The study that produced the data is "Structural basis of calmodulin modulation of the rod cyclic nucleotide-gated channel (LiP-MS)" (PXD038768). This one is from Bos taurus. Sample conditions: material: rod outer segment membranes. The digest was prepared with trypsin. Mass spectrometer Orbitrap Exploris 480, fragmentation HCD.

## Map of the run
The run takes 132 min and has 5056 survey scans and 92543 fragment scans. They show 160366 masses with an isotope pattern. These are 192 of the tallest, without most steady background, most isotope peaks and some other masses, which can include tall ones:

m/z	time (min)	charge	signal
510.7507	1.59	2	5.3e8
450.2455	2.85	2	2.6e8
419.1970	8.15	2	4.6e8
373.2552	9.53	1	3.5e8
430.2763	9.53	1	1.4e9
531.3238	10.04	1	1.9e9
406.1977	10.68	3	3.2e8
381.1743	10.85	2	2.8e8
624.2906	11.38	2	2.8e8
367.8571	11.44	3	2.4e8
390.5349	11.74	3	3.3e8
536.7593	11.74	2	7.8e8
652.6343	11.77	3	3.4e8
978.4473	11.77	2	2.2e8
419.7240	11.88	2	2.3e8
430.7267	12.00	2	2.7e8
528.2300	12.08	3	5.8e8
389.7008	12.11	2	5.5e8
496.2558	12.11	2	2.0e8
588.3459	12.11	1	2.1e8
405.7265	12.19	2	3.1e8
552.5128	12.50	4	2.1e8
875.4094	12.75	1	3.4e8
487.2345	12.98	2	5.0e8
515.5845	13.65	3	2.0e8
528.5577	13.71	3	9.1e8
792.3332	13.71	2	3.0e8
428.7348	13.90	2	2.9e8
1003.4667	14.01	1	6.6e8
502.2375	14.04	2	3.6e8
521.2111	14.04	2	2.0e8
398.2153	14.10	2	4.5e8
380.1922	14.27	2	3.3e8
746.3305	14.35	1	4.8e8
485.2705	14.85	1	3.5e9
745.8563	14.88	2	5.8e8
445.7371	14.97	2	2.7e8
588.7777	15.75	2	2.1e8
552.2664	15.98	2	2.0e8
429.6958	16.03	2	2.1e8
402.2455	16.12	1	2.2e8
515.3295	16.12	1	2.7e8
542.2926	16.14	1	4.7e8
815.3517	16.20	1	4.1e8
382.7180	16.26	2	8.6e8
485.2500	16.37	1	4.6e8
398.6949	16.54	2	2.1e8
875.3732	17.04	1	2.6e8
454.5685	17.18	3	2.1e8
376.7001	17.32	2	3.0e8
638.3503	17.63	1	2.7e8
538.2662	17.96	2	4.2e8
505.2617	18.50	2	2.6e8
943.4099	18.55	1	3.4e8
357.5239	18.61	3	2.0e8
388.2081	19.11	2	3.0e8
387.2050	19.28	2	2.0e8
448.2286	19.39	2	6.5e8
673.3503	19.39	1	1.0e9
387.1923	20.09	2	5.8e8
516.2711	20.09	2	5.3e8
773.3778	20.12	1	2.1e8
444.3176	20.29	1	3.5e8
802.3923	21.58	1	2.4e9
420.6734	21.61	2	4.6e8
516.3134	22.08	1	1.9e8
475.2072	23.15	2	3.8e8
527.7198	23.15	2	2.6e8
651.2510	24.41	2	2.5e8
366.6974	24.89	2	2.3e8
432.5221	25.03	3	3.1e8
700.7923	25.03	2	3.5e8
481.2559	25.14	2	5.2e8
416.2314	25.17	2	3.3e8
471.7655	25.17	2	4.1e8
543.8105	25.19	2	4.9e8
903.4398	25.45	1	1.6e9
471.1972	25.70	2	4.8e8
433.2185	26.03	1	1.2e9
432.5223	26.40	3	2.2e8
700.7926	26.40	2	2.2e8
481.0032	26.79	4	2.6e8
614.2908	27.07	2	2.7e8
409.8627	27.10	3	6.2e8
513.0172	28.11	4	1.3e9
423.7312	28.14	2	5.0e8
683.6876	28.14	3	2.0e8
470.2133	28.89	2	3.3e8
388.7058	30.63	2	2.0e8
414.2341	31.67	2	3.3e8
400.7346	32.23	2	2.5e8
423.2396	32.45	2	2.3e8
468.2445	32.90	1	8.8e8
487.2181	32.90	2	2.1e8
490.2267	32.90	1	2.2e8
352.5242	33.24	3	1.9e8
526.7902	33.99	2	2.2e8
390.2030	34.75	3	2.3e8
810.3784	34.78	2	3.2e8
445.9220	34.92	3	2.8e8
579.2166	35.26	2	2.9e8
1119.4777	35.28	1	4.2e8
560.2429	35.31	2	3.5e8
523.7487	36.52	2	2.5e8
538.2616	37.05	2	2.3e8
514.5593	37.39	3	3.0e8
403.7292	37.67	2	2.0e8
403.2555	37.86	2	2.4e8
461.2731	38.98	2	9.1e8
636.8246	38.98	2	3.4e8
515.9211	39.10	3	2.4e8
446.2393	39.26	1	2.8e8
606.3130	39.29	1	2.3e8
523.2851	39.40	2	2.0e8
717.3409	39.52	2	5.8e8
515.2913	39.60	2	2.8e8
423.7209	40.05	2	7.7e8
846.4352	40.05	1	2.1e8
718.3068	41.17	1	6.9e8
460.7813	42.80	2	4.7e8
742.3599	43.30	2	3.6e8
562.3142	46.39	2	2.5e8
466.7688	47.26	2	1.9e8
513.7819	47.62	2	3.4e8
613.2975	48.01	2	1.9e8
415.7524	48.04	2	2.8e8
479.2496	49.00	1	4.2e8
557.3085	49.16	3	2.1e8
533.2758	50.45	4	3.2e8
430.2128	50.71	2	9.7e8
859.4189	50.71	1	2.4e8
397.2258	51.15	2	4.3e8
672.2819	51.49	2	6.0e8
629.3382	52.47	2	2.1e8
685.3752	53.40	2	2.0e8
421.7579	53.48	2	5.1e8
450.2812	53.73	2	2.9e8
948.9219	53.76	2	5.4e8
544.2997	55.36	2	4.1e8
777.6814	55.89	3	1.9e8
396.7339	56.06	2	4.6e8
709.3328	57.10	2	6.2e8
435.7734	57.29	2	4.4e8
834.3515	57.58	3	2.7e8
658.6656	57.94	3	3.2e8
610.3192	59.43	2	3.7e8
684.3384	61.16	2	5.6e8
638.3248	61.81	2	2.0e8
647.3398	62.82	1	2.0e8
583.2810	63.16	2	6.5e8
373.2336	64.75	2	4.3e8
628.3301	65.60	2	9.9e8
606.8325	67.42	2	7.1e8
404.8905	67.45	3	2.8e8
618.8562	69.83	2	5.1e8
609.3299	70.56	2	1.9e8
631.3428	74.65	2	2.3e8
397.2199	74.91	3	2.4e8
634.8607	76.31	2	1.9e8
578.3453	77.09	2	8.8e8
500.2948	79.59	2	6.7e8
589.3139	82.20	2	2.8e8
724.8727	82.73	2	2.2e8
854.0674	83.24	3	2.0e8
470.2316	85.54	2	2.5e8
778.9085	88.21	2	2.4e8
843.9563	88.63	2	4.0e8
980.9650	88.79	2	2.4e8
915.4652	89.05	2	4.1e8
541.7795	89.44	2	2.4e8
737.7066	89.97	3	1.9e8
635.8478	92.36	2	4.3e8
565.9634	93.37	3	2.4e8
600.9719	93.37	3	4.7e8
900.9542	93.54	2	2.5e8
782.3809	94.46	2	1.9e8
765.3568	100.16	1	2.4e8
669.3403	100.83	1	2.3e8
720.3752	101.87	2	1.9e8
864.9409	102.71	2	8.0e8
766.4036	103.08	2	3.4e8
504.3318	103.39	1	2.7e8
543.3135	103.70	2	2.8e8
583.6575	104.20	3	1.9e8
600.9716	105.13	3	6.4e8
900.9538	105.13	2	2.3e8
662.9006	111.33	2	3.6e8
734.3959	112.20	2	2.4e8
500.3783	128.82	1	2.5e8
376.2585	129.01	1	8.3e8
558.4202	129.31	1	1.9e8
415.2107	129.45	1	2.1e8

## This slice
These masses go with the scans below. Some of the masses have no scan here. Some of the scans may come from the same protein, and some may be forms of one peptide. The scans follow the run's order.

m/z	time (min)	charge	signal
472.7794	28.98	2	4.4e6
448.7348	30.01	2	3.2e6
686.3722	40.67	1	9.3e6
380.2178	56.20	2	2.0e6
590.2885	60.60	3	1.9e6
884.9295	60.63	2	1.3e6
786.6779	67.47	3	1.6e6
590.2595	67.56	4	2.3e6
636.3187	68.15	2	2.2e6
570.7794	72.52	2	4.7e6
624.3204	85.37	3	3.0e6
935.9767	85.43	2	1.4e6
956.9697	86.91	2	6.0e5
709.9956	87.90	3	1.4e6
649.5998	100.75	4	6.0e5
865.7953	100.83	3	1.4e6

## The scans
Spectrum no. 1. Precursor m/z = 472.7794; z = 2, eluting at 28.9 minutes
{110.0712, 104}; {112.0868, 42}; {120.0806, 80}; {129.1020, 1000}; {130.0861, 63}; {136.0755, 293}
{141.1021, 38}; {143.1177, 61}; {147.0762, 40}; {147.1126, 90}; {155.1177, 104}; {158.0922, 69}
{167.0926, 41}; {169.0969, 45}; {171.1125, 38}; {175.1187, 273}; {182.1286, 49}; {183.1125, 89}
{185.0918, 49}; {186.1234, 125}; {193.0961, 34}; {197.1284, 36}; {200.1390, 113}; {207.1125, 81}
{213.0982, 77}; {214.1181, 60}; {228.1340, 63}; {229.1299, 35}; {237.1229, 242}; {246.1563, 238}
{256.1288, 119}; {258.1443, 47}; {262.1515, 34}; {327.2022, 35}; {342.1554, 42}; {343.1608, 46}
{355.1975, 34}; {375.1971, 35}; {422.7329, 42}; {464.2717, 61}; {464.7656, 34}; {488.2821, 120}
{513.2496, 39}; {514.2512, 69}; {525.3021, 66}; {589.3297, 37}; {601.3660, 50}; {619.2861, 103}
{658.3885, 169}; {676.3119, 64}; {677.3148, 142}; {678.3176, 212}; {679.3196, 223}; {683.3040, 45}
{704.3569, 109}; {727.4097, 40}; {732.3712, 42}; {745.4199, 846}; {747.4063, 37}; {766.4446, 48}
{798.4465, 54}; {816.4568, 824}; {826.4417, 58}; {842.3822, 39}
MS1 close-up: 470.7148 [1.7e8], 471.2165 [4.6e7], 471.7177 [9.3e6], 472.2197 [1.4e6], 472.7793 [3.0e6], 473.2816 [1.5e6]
Best hit: KASGILEAR
Confidence: firm, 99%
Source protein: Choline transporter-like protein 2 (SLC44A2, A5D7H3)
Identified fragments: 745.4199 [y(7)], 816.4568 [y(8)], 175.1187 [y(1)], 246.1563 [y(2)], 658.3885 [y(6)], 488.2821 [y(4)], 200.1390 [b(2)], 183.1125 [b(2)-NH3], 158.0922 [y(1)-NH3], 143.1177 [internal GI-CO], 798.4465 [y(8)-H2O], 601.3660 [y(5)], 182.1286 [b(2)-H2O], 258.1443 [internal SGI], 112.0868 [immonium R-NH3], 727.4097 [y(7)-H2O], 171.1125 [internal GI], 229.1299 [y(2)-NH3], 375.1971 [y(3)]

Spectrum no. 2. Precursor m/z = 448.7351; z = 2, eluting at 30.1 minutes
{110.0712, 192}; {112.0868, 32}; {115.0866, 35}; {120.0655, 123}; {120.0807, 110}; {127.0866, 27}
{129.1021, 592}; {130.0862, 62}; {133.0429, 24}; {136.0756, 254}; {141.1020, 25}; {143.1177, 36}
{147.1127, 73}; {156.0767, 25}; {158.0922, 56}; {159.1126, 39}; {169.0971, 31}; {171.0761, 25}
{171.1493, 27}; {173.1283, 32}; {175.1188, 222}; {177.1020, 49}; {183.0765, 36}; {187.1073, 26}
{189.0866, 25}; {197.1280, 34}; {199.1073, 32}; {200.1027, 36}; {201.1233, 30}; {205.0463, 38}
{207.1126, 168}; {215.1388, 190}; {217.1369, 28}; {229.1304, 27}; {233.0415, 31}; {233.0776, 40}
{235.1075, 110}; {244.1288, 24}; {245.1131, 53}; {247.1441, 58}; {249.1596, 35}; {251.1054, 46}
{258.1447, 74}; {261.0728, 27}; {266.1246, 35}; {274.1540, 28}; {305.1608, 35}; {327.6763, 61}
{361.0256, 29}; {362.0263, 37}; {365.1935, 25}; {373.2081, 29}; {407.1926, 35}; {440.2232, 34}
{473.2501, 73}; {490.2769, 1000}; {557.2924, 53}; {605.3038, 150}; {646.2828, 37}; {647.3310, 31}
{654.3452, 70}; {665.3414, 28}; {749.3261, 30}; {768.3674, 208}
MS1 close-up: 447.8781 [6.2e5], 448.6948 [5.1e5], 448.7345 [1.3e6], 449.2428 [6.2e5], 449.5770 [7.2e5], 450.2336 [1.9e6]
Best hit: KYDPAFR
Confidence: good, 95%
Source protein: Choline transporter-like protein 2 (SLC44A2, A5D7H3)
Identified fragments: 490.2769 [y(4)], 136.0756 [immonium Y], 175.1188 [y(1)], 768.3674 [y(6)], 605.3038 [y(5)], 120.0807 [immonium F], 473.2501 [y(4)-NH3], 158.0922 [y(1)-NH3], 305.1608 [y(2)-NH3], 407.1926 [b(3)], 440.2232 [p-NH3++], 112.0868 [immonium R-NH3], 169.0971 [internal PA], 274.1540 [b(2)-H2O], 141.1020 [internal PA-CO]

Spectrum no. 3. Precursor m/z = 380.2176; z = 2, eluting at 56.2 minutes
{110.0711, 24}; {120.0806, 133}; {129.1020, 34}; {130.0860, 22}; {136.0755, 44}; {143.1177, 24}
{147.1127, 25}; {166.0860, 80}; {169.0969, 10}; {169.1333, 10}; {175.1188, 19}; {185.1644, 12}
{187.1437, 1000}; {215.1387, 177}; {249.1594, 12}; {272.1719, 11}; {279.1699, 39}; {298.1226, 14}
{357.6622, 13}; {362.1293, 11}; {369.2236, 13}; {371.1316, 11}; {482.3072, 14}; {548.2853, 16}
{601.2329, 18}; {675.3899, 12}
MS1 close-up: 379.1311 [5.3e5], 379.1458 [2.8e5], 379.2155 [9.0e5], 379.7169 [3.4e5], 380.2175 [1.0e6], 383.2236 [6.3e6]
Best hit: PAVHAHK
Confidence: speculative, 30%
Also possible: other [fair, 70%]
Source protein: Choline transporter-like protein 2 (SLC44A2, A5D7H3), if the peptide is right
Identified fragments: 129.1020 [y(1)-H2O], 147.1127 [y(1)], 110.0711 [immonium H], 130.0860 [y(1)-NH3], 169.0969 [b(2)]

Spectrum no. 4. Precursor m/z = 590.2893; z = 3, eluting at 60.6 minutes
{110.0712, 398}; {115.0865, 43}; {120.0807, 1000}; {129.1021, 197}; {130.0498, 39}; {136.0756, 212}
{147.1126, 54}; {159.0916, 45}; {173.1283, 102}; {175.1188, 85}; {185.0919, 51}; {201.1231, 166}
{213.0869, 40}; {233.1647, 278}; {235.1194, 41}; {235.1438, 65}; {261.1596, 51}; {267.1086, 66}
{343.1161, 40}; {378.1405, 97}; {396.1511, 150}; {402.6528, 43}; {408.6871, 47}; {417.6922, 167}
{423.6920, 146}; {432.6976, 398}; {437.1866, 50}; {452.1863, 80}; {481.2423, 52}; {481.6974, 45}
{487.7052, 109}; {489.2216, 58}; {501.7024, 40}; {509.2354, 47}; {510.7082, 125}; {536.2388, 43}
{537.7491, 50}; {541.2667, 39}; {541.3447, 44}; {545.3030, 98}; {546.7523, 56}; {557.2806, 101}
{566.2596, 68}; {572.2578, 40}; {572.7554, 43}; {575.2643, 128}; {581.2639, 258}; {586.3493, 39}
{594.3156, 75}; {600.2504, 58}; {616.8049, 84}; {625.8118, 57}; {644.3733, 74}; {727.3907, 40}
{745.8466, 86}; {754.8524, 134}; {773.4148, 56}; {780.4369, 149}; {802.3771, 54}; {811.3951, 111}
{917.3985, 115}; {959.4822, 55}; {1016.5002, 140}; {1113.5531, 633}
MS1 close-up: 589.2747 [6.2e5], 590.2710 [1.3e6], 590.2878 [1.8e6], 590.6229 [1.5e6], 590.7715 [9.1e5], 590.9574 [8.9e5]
Best hit: FLEEHPGGEEVLREQ
Confidence: firm, 99%
Source protein: Cytochrome b5 (CYB5A, P00171)
Identified fragments: 120.0807 [immonium F], 1113.5531 [y(10)], 110.0712 [immonium H], 233.1647 [a(2)], 396.1511 [internal EEH], 1016.5002 [y(9)], 754.8524 [y(13)++], 811.3951 [y(14)++], 557.2806 [y(10)++], 545.3030 [y(4)], 378.1405 [internal EEH-H2O], 745.8466 [y(13)-H2O++], 616.8049 [y(11)-H2O++], 644.3733 [y(5)], 267.1086 [internal EH], 625.8118 [y(11)++], 773.4148 [y(6)], 959.4822 [y(8)], 261.1596 [b(2)], 509.2354 [internal LEEH], 235.1194 [internal HP], 130.0498 [y(1)-NH3], 541.2667 [y(14)+++]

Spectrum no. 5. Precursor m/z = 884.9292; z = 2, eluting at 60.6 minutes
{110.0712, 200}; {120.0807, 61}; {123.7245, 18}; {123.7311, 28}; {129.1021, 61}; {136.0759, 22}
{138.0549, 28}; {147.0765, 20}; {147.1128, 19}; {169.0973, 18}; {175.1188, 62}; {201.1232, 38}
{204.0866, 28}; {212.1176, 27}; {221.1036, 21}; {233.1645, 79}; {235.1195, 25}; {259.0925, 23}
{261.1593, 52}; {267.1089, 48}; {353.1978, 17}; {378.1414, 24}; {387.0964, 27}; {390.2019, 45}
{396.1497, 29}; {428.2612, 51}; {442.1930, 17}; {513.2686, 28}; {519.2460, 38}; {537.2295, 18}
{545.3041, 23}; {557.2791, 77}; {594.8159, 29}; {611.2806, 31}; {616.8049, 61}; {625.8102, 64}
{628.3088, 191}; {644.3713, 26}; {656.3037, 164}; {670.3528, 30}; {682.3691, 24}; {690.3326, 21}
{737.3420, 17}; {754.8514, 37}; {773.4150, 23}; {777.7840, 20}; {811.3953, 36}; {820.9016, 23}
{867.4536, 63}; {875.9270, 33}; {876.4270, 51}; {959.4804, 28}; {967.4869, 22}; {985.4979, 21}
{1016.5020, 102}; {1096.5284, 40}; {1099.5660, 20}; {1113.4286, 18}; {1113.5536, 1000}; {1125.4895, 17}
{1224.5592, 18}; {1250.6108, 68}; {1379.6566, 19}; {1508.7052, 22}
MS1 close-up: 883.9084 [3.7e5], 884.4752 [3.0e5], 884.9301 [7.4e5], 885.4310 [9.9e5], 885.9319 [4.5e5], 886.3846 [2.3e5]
Same neutral mass as scan 4, in a different charge state and at about the same time. Shared peaks include that scan's y(6), y(8), y(9), y(10), y(10)++, y(11)++, y(13)++ and y(14)++.
Best hit: FLEEHPGGEEVLREQ
Confidence: firm, 99%
Source protein: Cytochrome b5 (CYB5A, P00171)
Identified fragments: 1113.5536 [y(10)], 110.0712 [immonium H], 628.3088 [a(5)], 656.3037 [b(5)], 1016.5020 [y(9)], 233.1645 [a(2)], 557.2791 [y(10)++], 1250.6108 [y(11)], 625.8102 [y(11)++], 120.0807 [immonium F], 616.8049 [y(11)-H2O++], 261.1593 [b(2)], 876.4270 [p-H2O++ isotope], 267.1089 [internal EH], 390.2019 [b(3)], 1096.5284 [y(10)-NH3], 519.2460 [b(4)], 754.8514 [y(13)++], 811.3953 [y(14)++], 875.9270 [p-H2O++], 396.1497 [internal EEH], 959.4804 [y(8)], 644.3713 [y(5)], 235.1195 [internal HP], 378.1414 [internal EEH-H2O], 545.3041 [y(4)], 259.0925 [y(2)-NH3], 773.4150 [y(6)], 1508.7052 [y(13)], 690.3326 [y(12)++], 147.0765 [y(1)], 1379.6566 [y(12)], 1224.5592 [b(11)], 1125.4895 [b(10)]

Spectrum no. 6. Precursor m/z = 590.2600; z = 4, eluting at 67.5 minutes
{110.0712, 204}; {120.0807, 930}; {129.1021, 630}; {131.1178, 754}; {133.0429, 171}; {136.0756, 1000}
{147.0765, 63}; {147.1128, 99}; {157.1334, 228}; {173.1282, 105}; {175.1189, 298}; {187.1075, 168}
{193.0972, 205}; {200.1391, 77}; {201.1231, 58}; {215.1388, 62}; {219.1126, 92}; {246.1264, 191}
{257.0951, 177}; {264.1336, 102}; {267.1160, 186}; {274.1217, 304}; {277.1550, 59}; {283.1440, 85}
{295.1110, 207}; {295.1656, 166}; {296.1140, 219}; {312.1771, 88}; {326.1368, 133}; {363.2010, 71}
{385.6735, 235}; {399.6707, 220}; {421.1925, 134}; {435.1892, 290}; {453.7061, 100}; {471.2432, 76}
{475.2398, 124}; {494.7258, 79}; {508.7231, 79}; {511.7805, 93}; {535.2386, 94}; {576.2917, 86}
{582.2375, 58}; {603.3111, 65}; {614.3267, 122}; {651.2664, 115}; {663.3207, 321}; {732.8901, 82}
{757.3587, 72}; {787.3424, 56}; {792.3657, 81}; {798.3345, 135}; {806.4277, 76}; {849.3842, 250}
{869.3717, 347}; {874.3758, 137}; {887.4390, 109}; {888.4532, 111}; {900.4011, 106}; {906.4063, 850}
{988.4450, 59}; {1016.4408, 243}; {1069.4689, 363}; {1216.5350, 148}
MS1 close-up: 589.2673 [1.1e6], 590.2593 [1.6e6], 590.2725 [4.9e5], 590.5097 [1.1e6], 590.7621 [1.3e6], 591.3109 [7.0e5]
Best hit: LC(cam)PGAHC(cam)QFAFYGGESTYHR
Confidence: firm, 99%
Source protein: Choline transporter-like protein 2 (SLC44A2, A5D7H3)
Identified fragments: 136.0756 [immonium Y], 120.0807 [immonium F], 906.4063 [y(8)], 1069.4689 [y(9)], 663.3207 [y(5)], 274.1217 [b(2)], 175.1189 [y(1)], 849.3842 [y(7)], 110.0712 [immonium H], 246.1264 [a(2)], 133.0429 [immonium C(cam)], 1216.5350 [y(10)], 475.2398 [y(3)], 651.2664 [internal PGAHC(cam)Q], 453.7061 [y(8)++], 535.2386 [y(9)++], 219.1126 [internal FA], 312.1771 [y(2)], 576.2917 [y(4)], 792.3657 [y(6)]

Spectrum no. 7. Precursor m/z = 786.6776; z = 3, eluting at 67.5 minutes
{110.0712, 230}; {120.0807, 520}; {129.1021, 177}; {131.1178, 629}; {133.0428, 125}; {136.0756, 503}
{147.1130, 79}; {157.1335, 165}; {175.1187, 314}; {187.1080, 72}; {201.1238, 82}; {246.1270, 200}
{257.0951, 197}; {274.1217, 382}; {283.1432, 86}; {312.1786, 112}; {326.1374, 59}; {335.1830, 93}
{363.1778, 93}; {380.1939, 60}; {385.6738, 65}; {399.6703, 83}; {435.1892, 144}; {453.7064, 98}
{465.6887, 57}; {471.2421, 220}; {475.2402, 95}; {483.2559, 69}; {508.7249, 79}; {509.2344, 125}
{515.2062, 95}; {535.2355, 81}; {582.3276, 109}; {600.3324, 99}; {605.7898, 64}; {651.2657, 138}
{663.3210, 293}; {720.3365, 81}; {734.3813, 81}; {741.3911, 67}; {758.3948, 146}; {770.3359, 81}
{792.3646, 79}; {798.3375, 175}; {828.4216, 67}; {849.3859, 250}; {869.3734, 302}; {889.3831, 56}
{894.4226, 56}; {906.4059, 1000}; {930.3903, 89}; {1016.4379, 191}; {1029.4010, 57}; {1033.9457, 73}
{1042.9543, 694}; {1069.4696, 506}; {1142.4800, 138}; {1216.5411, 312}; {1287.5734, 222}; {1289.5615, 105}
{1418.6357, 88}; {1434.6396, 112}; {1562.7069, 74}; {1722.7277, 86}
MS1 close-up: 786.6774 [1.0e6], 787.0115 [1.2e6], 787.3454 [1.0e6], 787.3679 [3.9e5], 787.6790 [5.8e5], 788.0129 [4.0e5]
The same neutral mass as scan 6, in a different charge state and at about the same time. The peaks in common include scan 6's y(5), y(6), y(7), y(8), y(8)++, y(9), y(9)++ and y(10).
Best hit: LC(cam)PGAHC(cam)QFAFYGGESTYHR
Confidence: firm, 99%
Source protein: Choline transporter-like protein 2 (SLC44A2, A5D7H3)
Identified fragments: 906.4059 [y(8)], 1042.9543 [y(18)++], 120.0807 [immonium F], 1069.4696 [y(9)], 136.0756 [immonium Y], 274.1217 [b(2)], 175.1187 [y(1)], 1216.5411 [y(10)], 663.3210 [y(5)], 849.3859 [y(7)], 110.0712 [immonium H], 1287.5734 [y(11)], 246.1270 [a(2)], 1142.4800 [b(10)], 651.2657 [internal PGAHC(cam)Q], 133.0428 [immonium C(cam)], 1434.6396 [y(12)], 312.1786 [y(2)], 1289.5615 [b(11)], 453.7064 [y(8)++], 475.2402 [y(3)], 363.1778 [internal PGAH], 930.3903 [y(15)++], 1722.7277 [y(14)], 535.2355 [y(9)++], 792.3646 [y(6)], 1562.7069 [y(13)], 1033.9457 [y(18)-H2O++], 889.3831 [y(8)-NH3]

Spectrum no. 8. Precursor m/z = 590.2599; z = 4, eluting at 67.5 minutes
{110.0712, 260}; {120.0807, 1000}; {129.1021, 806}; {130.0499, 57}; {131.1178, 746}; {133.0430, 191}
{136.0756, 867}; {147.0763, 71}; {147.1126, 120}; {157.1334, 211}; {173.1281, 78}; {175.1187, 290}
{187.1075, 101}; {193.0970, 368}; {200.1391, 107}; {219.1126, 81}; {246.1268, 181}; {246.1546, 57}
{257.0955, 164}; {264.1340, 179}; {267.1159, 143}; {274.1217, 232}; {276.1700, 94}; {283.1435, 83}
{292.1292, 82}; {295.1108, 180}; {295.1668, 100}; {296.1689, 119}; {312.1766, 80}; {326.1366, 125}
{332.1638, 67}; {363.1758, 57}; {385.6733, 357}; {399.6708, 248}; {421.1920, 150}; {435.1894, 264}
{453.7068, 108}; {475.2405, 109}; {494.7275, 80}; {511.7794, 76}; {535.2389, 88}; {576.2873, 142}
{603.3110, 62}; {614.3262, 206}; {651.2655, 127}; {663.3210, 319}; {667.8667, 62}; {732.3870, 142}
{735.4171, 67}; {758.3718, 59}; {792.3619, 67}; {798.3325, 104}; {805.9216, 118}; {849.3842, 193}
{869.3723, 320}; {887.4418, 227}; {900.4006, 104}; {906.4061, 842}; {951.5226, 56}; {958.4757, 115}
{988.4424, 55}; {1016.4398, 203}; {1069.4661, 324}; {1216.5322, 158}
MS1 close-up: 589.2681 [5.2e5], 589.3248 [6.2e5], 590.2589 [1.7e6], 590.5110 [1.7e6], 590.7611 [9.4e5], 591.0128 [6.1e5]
Same precursor as scan 6 and at about the same time. Shared peaks include scan 6's y(5), y(6), y(7), y(8), y(8)++, y(9), y(9)++ and y(10).
Best hit: LC(cam)PGAHC(cam)QFAFYGGESTYHR
Confidence: firm, 99%
Source protein: Choline transporter-like protein 2 (SLC44A2, A5D7H3)
Identified fragments: 120.0807 [immonium F], 136.0756 [immonium Y], 906.4061 [y(8)], 1069.4661 [y(9)], 663.3210 [y(5)], 175.1187 [y(1)], 110.0712 [immonium H], 274.1217 [b(2)], 849.3842 [y(7)], 133.0430 [immonium C(cam)], 246.1268 [a(2)], 1216.5322 [y(10)], 576.2873 [y(4)], 651.2655 [internal PGAHC(cam)Q], 475.2405 [y(3)], 453.7068 [y(8)++], 535.2389 [y(9)++], 219.1126 [internal FA], 312.1766 [y(2)], 332.1638 [y(5)++], 792.3619 [y(6)], 363.1758 [internal PGAH]

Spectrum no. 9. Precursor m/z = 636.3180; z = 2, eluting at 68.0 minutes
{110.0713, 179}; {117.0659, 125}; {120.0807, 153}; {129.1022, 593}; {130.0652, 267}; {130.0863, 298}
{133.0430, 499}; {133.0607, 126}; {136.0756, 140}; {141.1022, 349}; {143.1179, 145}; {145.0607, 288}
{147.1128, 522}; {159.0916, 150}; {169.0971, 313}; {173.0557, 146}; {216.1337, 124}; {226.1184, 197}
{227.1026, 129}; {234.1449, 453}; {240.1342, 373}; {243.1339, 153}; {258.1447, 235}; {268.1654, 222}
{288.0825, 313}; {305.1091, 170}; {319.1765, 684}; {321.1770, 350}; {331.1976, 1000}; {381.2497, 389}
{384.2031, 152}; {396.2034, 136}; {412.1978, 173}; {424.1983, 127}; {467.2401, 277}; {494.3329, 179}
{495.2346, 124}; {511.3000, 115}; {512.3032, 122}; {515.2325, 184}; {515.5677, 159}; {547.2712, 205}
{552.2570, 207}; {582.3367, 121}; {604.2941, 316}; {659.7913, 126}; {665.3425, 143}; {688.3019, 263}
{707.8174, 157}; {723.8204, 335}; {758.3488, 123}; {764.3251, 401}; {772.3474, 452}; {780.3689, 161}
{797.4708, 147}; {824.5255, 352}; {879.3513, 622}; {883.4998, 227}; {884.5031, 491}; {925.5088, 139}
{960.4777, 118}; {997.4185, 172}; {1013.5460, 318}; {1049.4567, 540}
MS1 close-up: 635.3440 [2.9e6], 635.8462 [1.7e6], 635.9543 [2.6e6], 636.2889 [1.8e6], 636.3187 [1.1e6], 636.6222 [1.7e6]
Best hit: DGDC(cam)PAVLIPSK
Confidence: firm, 99%
Source protein: Choline transporter-like protein 2 (SLC44A2, A5D7H3)
Identified fragments: 331.1976 [y(3)], 129.1022 [y(1)-H2O], 147.1128 [y(1)], 133.0430 [immonium C(cam)], 234.1449 [y(2)], 381.2497 [internal PAVL], 824.5255 [y(8)], 288.0825 [b(3)], 130.0863 [y(1)-NH3], 145.0607 [a(2)], 268.1654 [internal PAV], 494.3329 [internal PAVLI], 173.0557 [b(2)], 216.1337 [y(2)-H2O]

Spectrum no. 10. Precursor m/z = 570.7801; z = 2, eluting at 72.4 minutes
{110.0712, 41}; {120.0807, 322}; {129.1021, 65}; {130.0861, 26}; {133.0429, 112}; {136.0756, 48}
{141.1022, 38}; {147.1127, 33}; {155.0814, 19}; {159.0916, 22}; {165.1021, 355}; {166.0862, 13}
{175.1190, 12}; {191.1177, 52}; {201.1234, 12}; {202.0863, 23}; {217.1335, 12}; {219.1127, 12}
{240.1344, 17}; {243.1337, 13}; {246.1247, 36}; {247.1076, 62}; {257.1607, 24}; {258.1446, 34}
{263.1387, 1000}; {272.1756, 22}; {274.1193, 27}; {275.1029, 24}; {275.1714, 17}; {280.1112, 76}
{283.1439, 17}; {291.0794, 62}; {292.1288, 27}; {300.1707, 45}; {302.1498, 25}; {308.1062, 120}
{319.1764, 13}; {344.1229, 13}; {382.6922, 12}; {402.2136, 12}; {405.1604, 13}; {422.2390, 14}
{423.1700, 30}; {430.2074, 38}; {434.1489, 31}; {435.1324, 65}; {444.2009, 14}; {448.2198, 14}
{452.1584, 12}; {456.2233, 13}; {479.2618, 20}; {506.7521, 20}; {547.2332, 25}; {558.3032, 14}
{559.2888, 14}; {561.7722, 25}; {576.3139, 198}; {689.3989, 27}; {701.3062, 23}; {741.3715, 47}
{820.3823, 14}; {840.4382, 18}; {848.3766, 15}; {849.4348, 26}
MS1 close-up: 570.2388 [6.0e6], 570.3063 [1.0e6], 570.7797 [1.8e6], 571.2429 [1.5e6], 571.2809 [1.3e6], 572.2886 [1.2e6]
Best hit: QYC(cam)LPGFQK
Confidence: firm, 99%
Source protein: Choline transporter-like protein 2 (SLC44A2, A5D7H3)
Identified fragments: 120.0807 [immonium F], 576.3139 [y(5)], 133.0429 [immonium C(cam)], 129.1021 [y(1)-H2O], 435.1324 [b(3)-NH3], 136.0756 [immonium Y], 430.2074 [internal PGFQ], 258.1446 [y(2)-NH3], 147.1127 [y(1)], 434.1489 [b(3)-H2O], 689.3989 [y(6)], 274.1193 [b(2)-H2O], 292.1288 [b(2)], 130.0861 [y(1)-NH3], 849.4348 [y(7)], 302.1498 [internal PGF], 561.7722 [p-H2O++], 547.2332 [b(4)-H2O], 275.1029 [b(2)-NH3], 257.1607 [y(2)-H2O], 701.3062 [b(6)-H2O], 506.7521 [y(8)++], 479.2618 [y(4)], 275.1714 [y(2)], 240.1344 [y(4)++], 848.3766 [b(7)-H2O], 559.2888 [y(5)-NH3], 422.2390 [y(3)], 452.1584 [b(3)]

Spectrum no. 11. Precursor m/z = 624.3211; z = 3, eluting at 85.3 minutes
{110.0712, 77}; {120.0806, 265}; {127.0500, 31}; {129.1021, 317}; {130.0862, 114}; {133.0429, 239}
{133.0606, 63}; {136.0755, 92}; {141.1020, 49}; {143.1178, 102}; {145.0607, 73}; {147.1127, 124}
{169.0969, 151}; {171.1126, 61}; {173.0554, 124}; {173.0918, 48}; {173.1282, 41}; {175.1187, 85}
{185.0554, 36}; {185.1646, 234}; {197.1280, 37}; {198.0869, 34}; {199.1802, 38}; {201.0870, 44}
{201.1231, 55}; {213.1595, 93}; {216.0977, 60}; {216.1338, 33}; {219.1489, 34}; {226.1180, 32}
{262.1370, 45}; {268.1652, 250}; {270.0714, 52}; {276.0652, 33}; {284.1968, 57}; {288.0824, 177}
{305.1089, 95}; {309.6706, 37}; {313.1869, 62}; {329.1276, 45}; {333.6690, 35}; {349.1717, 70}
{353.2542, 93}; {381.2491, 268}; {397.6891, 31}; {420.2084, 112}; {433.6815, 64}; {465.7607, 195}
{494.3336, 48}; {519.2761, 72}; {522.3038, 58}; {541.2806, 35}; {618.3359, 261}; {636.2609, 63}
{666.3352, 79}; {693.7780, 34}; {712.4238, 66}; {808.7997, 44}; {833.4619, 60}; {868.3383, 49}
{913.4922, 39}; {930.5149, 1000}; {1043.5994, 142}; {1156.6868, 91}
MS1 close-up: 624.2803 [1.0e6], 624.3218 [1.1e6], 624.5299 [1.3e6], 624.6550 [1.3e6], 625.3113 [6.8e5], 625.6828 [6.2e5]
Compared with scan 9, the neutral mass is about 599.32 Da heavier. Recurring here: scan 9's b(2) and b(3). Shifted by that mass: that scan's y(2) to 833.4619 (y(7) here), y(3) to 930.5149 (y(8) here).
Best hit: DGDC(cam)PAVLIPSKPFAQR
Confidence: firm, 99%
Source protein: Choline transporter-like protein 2 (SLC44A2, A5D7H3)
Identified fragments: 930.5149 [y(8)], 381.2491 [internal PAVL], 120.0806 [immonium F], 618.3359 [y(5)], 268.1652 [internal PAV], 133.0429 [immonium C(cam)], 185.1646 [internal VL-CO], 465.7607 [y(8)++], 288.0824 [b(3)], 169.0969 [internal PA], 1043.5994 [y(9)], 173.0554 [b(2)], 143.1178 [internal AV-CO], 213.1595 [internal VL], 1156.6868 [y(10)], 175.1187 [y(1)], 145.0607 [a(2)], 712.4238 [y(13)++], 313.1869 [internal PSK], 171.1126 [internal AV], 833.4619 [y(7)], 522.3038 [y(9)++], 284.1968 [internal AVL], 270.0714 [b(3)-H2O], 141.1020 [internal PA-CO], 494.3336 [internal PAVLI], 329.1276 [internal C(cam)PA], 913.4922 [y(8)-NH3], 309.6706 [y(5)++], 276.0652 [internal DC(cam)], 216.1338 [internal SK]

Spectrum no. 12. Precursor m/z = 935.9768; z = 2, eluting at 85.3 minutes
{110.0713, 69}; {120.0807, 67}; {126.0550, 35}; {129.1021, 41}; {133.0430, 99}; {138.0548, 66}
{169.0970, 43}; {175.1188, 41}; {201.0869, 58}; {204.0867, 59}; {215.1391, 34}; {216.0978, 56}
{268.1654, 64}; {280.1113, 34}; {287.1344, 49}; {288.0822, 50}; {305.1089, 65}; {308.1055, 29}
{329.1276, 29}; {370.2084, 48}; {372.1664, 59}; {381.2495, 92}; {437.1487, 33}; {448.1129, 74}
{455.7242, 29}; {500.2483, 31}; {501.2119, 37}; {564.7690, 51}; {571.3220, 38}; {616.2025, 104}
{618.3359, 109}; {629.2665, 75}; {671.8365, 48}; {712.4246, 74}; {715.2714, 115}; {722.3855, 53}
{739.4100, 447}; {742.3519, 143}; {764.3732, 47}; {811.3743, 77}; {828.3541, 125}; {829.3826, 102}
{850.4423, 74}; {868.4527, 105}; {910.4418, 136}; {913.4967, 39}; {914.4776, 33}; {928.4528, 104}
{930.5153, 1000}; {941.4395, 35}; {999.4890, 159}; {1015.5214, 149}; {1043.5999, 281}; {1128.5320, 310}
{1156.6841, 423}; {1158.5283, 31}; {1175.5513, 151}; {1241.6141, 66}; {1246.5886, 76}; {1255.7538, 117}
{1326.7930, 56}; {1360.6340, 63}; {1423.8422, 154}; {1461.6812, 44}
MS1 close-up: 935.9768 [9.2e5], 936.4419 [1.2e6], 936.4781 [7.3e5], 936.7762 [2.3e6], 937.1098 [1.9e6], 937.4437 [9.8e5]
The same neutral mass as scan 11, at another charge and at about the same time. The peaks in common include that scan's b(3), y(1), y(5), y(8), y(9), y(10) and y(13)++.
Best hit: DGDC(cam)PAVLIPSKPFAQR
Confidence: firm, 99%
Source protein: Choline transporter-like protein 2 (SLC44A2, A5D7H3)
Identified fragments: 930.5153 [y(8)], 1156.6841 [y(10)], 1043.5999 [y(9)], 1423.8422 [y(13)], 828.3541 [b(8)], 1255.7538 [y(11)], 715.2714 [b(7)], 618.3359 [y(5)], 616.2025 [b(6)], 133.0430 [immonium C(cam)], 381.2495 [internal PAVL], 448.1129 [b(4)], 712.4246 [y(13)++], 120.0807 [immonium F], 268.1654 [internal PAV], 1326.7930 [y(12)], 288.0822 [b(3)], 169.0970 [internal PA], 175.1188 [y(1)], 913.4967 [y(8)-NH3], 941.4395 [b(9)], 329.1276 [internal C(cam)PA]

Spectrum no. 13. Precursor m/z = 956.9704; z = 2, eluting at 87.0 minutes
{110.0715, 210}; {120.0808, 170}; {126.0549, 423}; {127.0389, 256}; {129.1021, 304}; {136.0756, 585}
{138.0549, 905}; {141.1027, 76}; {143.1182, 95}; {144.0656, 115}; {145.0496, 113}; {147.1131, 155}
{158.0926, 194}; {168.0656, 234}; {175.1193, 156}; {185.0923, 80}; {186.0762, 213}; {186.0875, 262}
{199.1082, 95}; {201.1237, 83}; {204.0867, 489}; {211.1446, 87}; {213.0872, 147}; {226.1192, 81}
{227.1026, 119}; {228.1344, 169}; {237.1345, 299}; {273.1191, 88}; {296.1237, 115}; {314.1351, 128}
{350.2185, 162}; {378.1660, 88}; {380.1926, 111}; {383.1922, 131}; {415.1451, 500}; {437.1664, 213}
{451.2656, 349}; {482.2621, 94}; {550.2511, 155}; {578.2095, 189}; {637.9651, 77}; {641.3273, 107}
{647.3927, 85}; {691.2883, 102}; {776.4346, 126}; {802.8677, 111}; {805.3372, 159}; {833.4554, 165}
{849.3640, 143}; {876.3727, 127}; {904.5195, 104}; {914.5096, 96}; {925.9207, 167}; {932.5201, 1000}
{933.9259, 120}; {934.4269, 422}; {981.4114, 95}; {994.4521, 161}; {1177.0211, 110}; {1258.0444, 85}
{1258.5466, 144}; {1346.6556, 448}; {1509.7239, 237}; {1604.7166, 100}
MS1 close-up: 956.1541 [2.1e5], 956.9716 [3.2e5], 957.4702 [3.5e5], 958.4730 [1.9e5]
Best hit: VHLTPVEGVPDSDYINAS
Confidence: firm, 99%
Source protein: protein-tyrosine-phosphatase (PTPRA, E1BPA0)
Identified fragments: 932.5201 [b(9)], 136.0756 [immonium Y], 415.1451 [internal PDSD], 1346.6556 [b(13)], 451.2656 [b(4)], 237.1345 [b(2)], 1509.7239 [b(14)], 110.0715 [immonium H], 578.2095 [internal PDSDY], 833.4554 [b(8)], 350.2185 [b(3)], 550.2511 [y(5)-NH3], 383.1922 [internal PVEG], 776.4346 [b(7)], 904.5195 [a(9)], 691.2883 [internal PDSDYI], 914.5096 [b(9)-H2O], 981.4114 [y(9)], 482.2621 [internal PVEGV], 273.1191 [y(3)-H2O], 647.3927 [b(6)]

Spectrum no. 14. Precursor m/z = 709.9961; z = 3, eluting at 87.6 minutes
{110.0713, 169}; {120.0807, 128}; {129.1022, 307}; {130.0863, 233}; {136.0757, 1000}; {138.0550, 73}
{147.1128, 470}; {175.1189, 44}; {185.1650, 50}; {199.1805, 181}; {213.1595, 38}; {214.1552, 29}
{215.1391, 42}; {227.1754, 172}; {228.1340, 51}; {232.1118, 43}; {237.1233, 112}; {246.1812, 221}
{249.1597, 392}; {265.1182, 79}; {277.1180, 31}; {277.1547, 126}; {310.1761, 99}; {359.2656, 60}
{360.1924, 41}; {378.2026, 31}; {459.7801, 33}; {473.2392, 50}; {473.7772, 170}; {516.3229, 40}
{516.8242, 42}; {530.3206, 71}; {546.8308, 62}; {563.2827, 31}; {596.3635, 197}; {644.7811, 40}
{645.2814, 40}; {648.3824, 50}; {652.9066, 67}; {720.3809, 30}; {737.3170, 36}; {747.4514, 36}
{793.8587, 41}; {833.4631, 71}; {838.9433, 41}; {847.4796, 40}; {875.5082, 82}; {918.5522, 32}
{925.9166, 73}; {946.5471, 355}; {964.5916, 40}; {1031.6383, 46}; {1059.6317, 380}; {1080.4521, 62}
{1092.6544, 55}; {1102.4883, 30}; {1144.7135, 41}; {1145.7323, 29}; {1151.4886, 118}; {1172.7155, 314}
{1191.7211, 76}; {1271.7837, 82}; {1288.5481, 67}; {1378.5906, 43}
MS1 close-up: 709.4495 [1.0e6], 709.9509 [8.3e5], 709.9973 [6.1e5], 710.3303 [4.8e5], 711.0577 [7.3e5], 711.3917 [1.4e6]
Best hit: YLTYLNAHASEDFEYYK selected as M+1
Confidence: firm, 99%
Source protein: Choline transporter-like protein 2 (SLC44A2, A5D7H3)
Identified fragments: 136.0757 [immonium Y], 147.1128 [y(1)], 249.1597 [a(2)], 129.1022 [y(1)-H2O], 130.0863 [y(1)-NH3], 110.0713 [immonium H], 120.0807 [immonium F], 277.1547 [b(2)], 1151.4886 [y(9)], 237.1233 [y(3)++], 310.1761 [y(2)], 265.1182 [internal TY], 925.9166 [y(15)++], 1288.5481 [y(10)], 1080.4521 [y(8)], 228.1340 [internal LN], 473.2392 [y(3)], 215.1391 [internal LT], 793.8587 [y(13)++], 360.1924 [b(3)-H2O], 645.2814 [y(10)++ isotope], 644.7811 [y(10)++], 737.3170 [y(12)++], 378.2026 [b(3)], 277.1180 [internal FE]

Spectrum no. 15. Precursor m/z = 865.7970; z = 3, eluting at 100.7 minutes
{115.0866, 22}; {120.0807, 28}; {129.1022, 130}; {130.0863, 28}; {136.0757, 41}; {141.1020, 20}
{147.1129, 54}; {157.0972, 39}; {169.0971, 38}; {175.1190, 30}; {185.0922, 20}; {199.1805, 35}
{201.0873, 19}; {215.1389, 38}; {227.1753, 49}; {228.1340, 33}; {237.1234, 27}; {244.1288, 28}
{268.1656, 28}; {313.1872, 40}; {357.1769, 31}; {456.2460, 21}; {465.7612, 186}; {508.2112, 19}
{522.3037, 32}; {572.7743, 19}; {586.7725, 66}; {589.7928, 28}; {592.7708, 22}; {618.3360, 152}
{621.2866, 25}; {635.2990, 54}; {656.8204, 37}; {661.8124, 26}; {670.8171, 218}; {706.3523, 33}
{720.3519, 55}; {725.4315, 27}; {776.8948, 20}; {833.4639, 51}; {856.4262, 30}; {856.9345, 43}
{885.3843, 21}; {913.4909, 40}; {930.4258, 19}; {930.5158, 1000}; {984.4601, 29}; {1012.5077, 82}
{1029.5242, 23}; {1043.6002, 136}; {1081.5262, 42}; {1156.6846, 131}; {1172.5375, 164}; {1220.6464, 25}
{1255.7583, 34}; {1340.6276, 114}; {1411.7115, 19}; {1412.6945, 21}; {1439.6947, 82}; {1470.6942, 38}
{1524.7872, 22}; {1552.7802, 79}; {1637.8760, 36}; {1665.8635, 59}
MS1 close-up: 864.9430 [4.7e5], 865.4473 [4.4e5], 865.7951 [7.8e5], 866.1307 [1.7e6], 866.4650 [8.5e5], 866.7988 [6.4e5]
Against scan 11, this peptide measures about 724.43 Da heavier. Recurring here: scan 11's y(1), y(5), y(7), y(8), y(8)++, y(9), y(9)++ and y(10). Shifted by that mass: scan 11's b(3) to 1012.5077 (b(10) here).
Best hit: GVAEVLRDGDC(cam)PAVLIPSKPFAQR
Confidence: firm, 99%
Source protein: Choline transporter-like protein 2 (SLC44A2, A5D7H3)
Identified fragments: 930.5158 [y(8)], 670.8171 [b(13)++], 465.7612 [y(8)++], 1172.5375 [b(11)], 618.3360 [y(5)], 1043.6002 [y(9)], 1156.6846 [y(10)], 129.1022 [a(2)], 1340.6276 [b(13)], 1439.6947 [b(14)], 1012.5077 [b(10)], 1552.7802 [b(15)], 586.7725 [b(11)++], 1665.8635 [b(16)], 720.3519 [b(14)++], 635.2990 [b(12)++], 833.4639 [y(7)], 227.1753 [internal LI], 913.4909 [y(8)-NH3], 313.1872 [internal PSK], 157.0972 [b(2)], 169.0971 [internal PA], 1637.8760 [a(16)], 199.1805 [internal LI-CO], 1255.7583 [y(11)], 228.1340 [b(3)], 522.3037 [y(9)++], 357.1769 [b(4)], 175.1190 [y(1)], 120.0807 [immonium F], 268.1656 [internal PAV], 725.4315 [b(7)], 661.8124 [b(13)-H2O++], 1524.7872 [a(15)], 456.2460 [b(5)], 776.8948 [b(15)++], 185.0922 [internal PS], 141.1020 [internal PA-CO], 201.0873 [internal AE]

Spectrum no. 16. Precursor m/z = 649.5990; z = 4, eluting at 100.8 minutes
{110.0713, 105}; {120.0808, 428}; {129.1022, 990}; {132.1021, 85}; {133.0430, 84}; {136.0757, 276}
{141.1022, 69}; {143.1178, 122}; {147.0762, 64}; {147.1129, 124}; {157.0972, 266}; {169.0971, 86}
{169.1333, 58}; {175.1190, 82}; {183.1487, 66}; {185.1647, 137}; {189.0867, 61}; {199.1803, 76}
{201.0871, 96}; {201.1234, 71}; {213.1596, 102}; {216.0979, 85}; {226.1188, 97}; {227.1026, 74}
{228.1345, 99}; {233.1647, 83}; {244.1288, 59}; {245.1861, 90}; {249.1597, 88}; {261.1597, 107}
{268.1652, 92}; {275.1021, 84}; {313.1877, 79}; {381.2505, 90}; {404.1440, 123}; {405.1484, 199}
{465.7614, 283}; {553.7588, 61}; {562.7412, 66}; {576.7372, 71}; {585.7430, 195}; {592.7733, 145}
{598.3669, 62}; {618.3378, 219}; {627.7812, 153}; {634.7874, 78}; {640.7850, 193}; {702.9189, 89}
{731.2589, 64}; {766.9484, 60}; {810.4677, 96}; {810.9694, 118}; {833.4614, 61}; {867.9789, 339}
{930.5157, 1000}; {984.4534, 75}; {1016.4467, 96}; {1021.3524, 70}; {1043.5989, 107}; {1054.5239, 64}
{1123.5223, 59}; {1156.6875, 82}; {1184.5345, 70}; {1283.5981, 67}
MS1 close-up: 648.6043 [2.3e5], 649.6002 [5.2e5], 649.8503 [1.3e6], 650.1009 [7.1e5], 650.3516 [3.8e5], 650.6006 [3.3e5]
Same neutral mass as scan 15, in a different charge state and at about the same time. Shared peaks include that scan's b(3), y(1), y(5), y(7), y(8), y(8)++, y(9) and y(10).
Best hit: GVAEVLRDGDC(cam)PAVLIPSKPFAQR
Confidence: good, 90%
Source protein: Choline transporter-like protein 2 (SLC44A2, A5D7H3)
Identified fragments: 930.5157 [y(8)], 129.1022 [a(2)], 120.0808 [immonium F], 465.7614 [y(8)++], 157.0972 [b(2)], 618.3378 [y(5)], 185.1647 [internal VL-CO], 1043.5989 [y(9)], 213.1596 [internal VL], 228.1345 [b(3)], 201.0871 [internal AE], 268.1652 [internal PAV], 381.2505 [internal PAVL], 169.0971 [internal PA], 133.0430 [immonium C(cam)], 175.1190 [y(1)], 1156.6875 [y(10)], 313.1877 [internal PSK], 141.1022 [internal PA-CO], 833.4614 [y(7)]

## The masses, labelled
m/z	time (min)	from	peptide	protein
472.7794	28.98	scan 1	KASGILEAR	SLC44A2
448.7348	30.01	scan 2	KYDPAFR	SLC44A2
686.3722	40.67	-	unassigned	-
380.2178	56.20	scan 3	PAVHAHK (only a guess)	SLC44A2, if the peptide is right
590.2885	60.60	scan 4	FLEEHPGGEEVLREQ	CYB5A
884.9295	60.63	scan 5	FLEEHPGGEEVLREQ	CYB5A
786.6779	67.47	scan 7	LC(cam)PGAHC(cam)QFAFYGGESTYHR	SLC44A2
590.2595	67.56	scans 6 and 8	LC(cam)PGAHC(cam)QFAFYGGESTYHR	SLC44A2
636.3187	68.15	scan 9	DGDC(cam)PAVLIPSK	SLC44A2
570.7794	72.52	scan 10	QYC(cam)LPGFQK	SLC44A2
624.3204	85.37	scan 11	DGDC(cam)PAVLIPSKPFAQR	SLC44A2
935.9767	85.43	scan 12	DGDC(cam)PAVLIPSKPFAQR	SLC44A2
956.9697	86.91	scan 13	VHLTPVEGVPDSDYINAS	PTPRA
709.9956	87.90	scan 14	YLTYLNAHASEDFEYYK selected as M+1	SLC44A2
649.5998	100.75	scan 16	GVAEVLRDGDC(cam)PAVLIPSKPFAQR	SLC44A2
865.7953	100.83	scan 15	GVAEVLRDGDC(cam)PAVLIPSKPFAQR	SLC44A2

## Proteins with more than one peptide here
- Scans 1, 2, 6, 7, 8, 9, 10, 11, 12, 14, 15 and 16: 8 peptides of Choline transporter-like protein 2 (SLC44A2, A5D7H3). These scans cover residues 17-23, 120-145, 148-171, 210-218 and 421-440 of its 706 residues. Scan 3 may belong here too.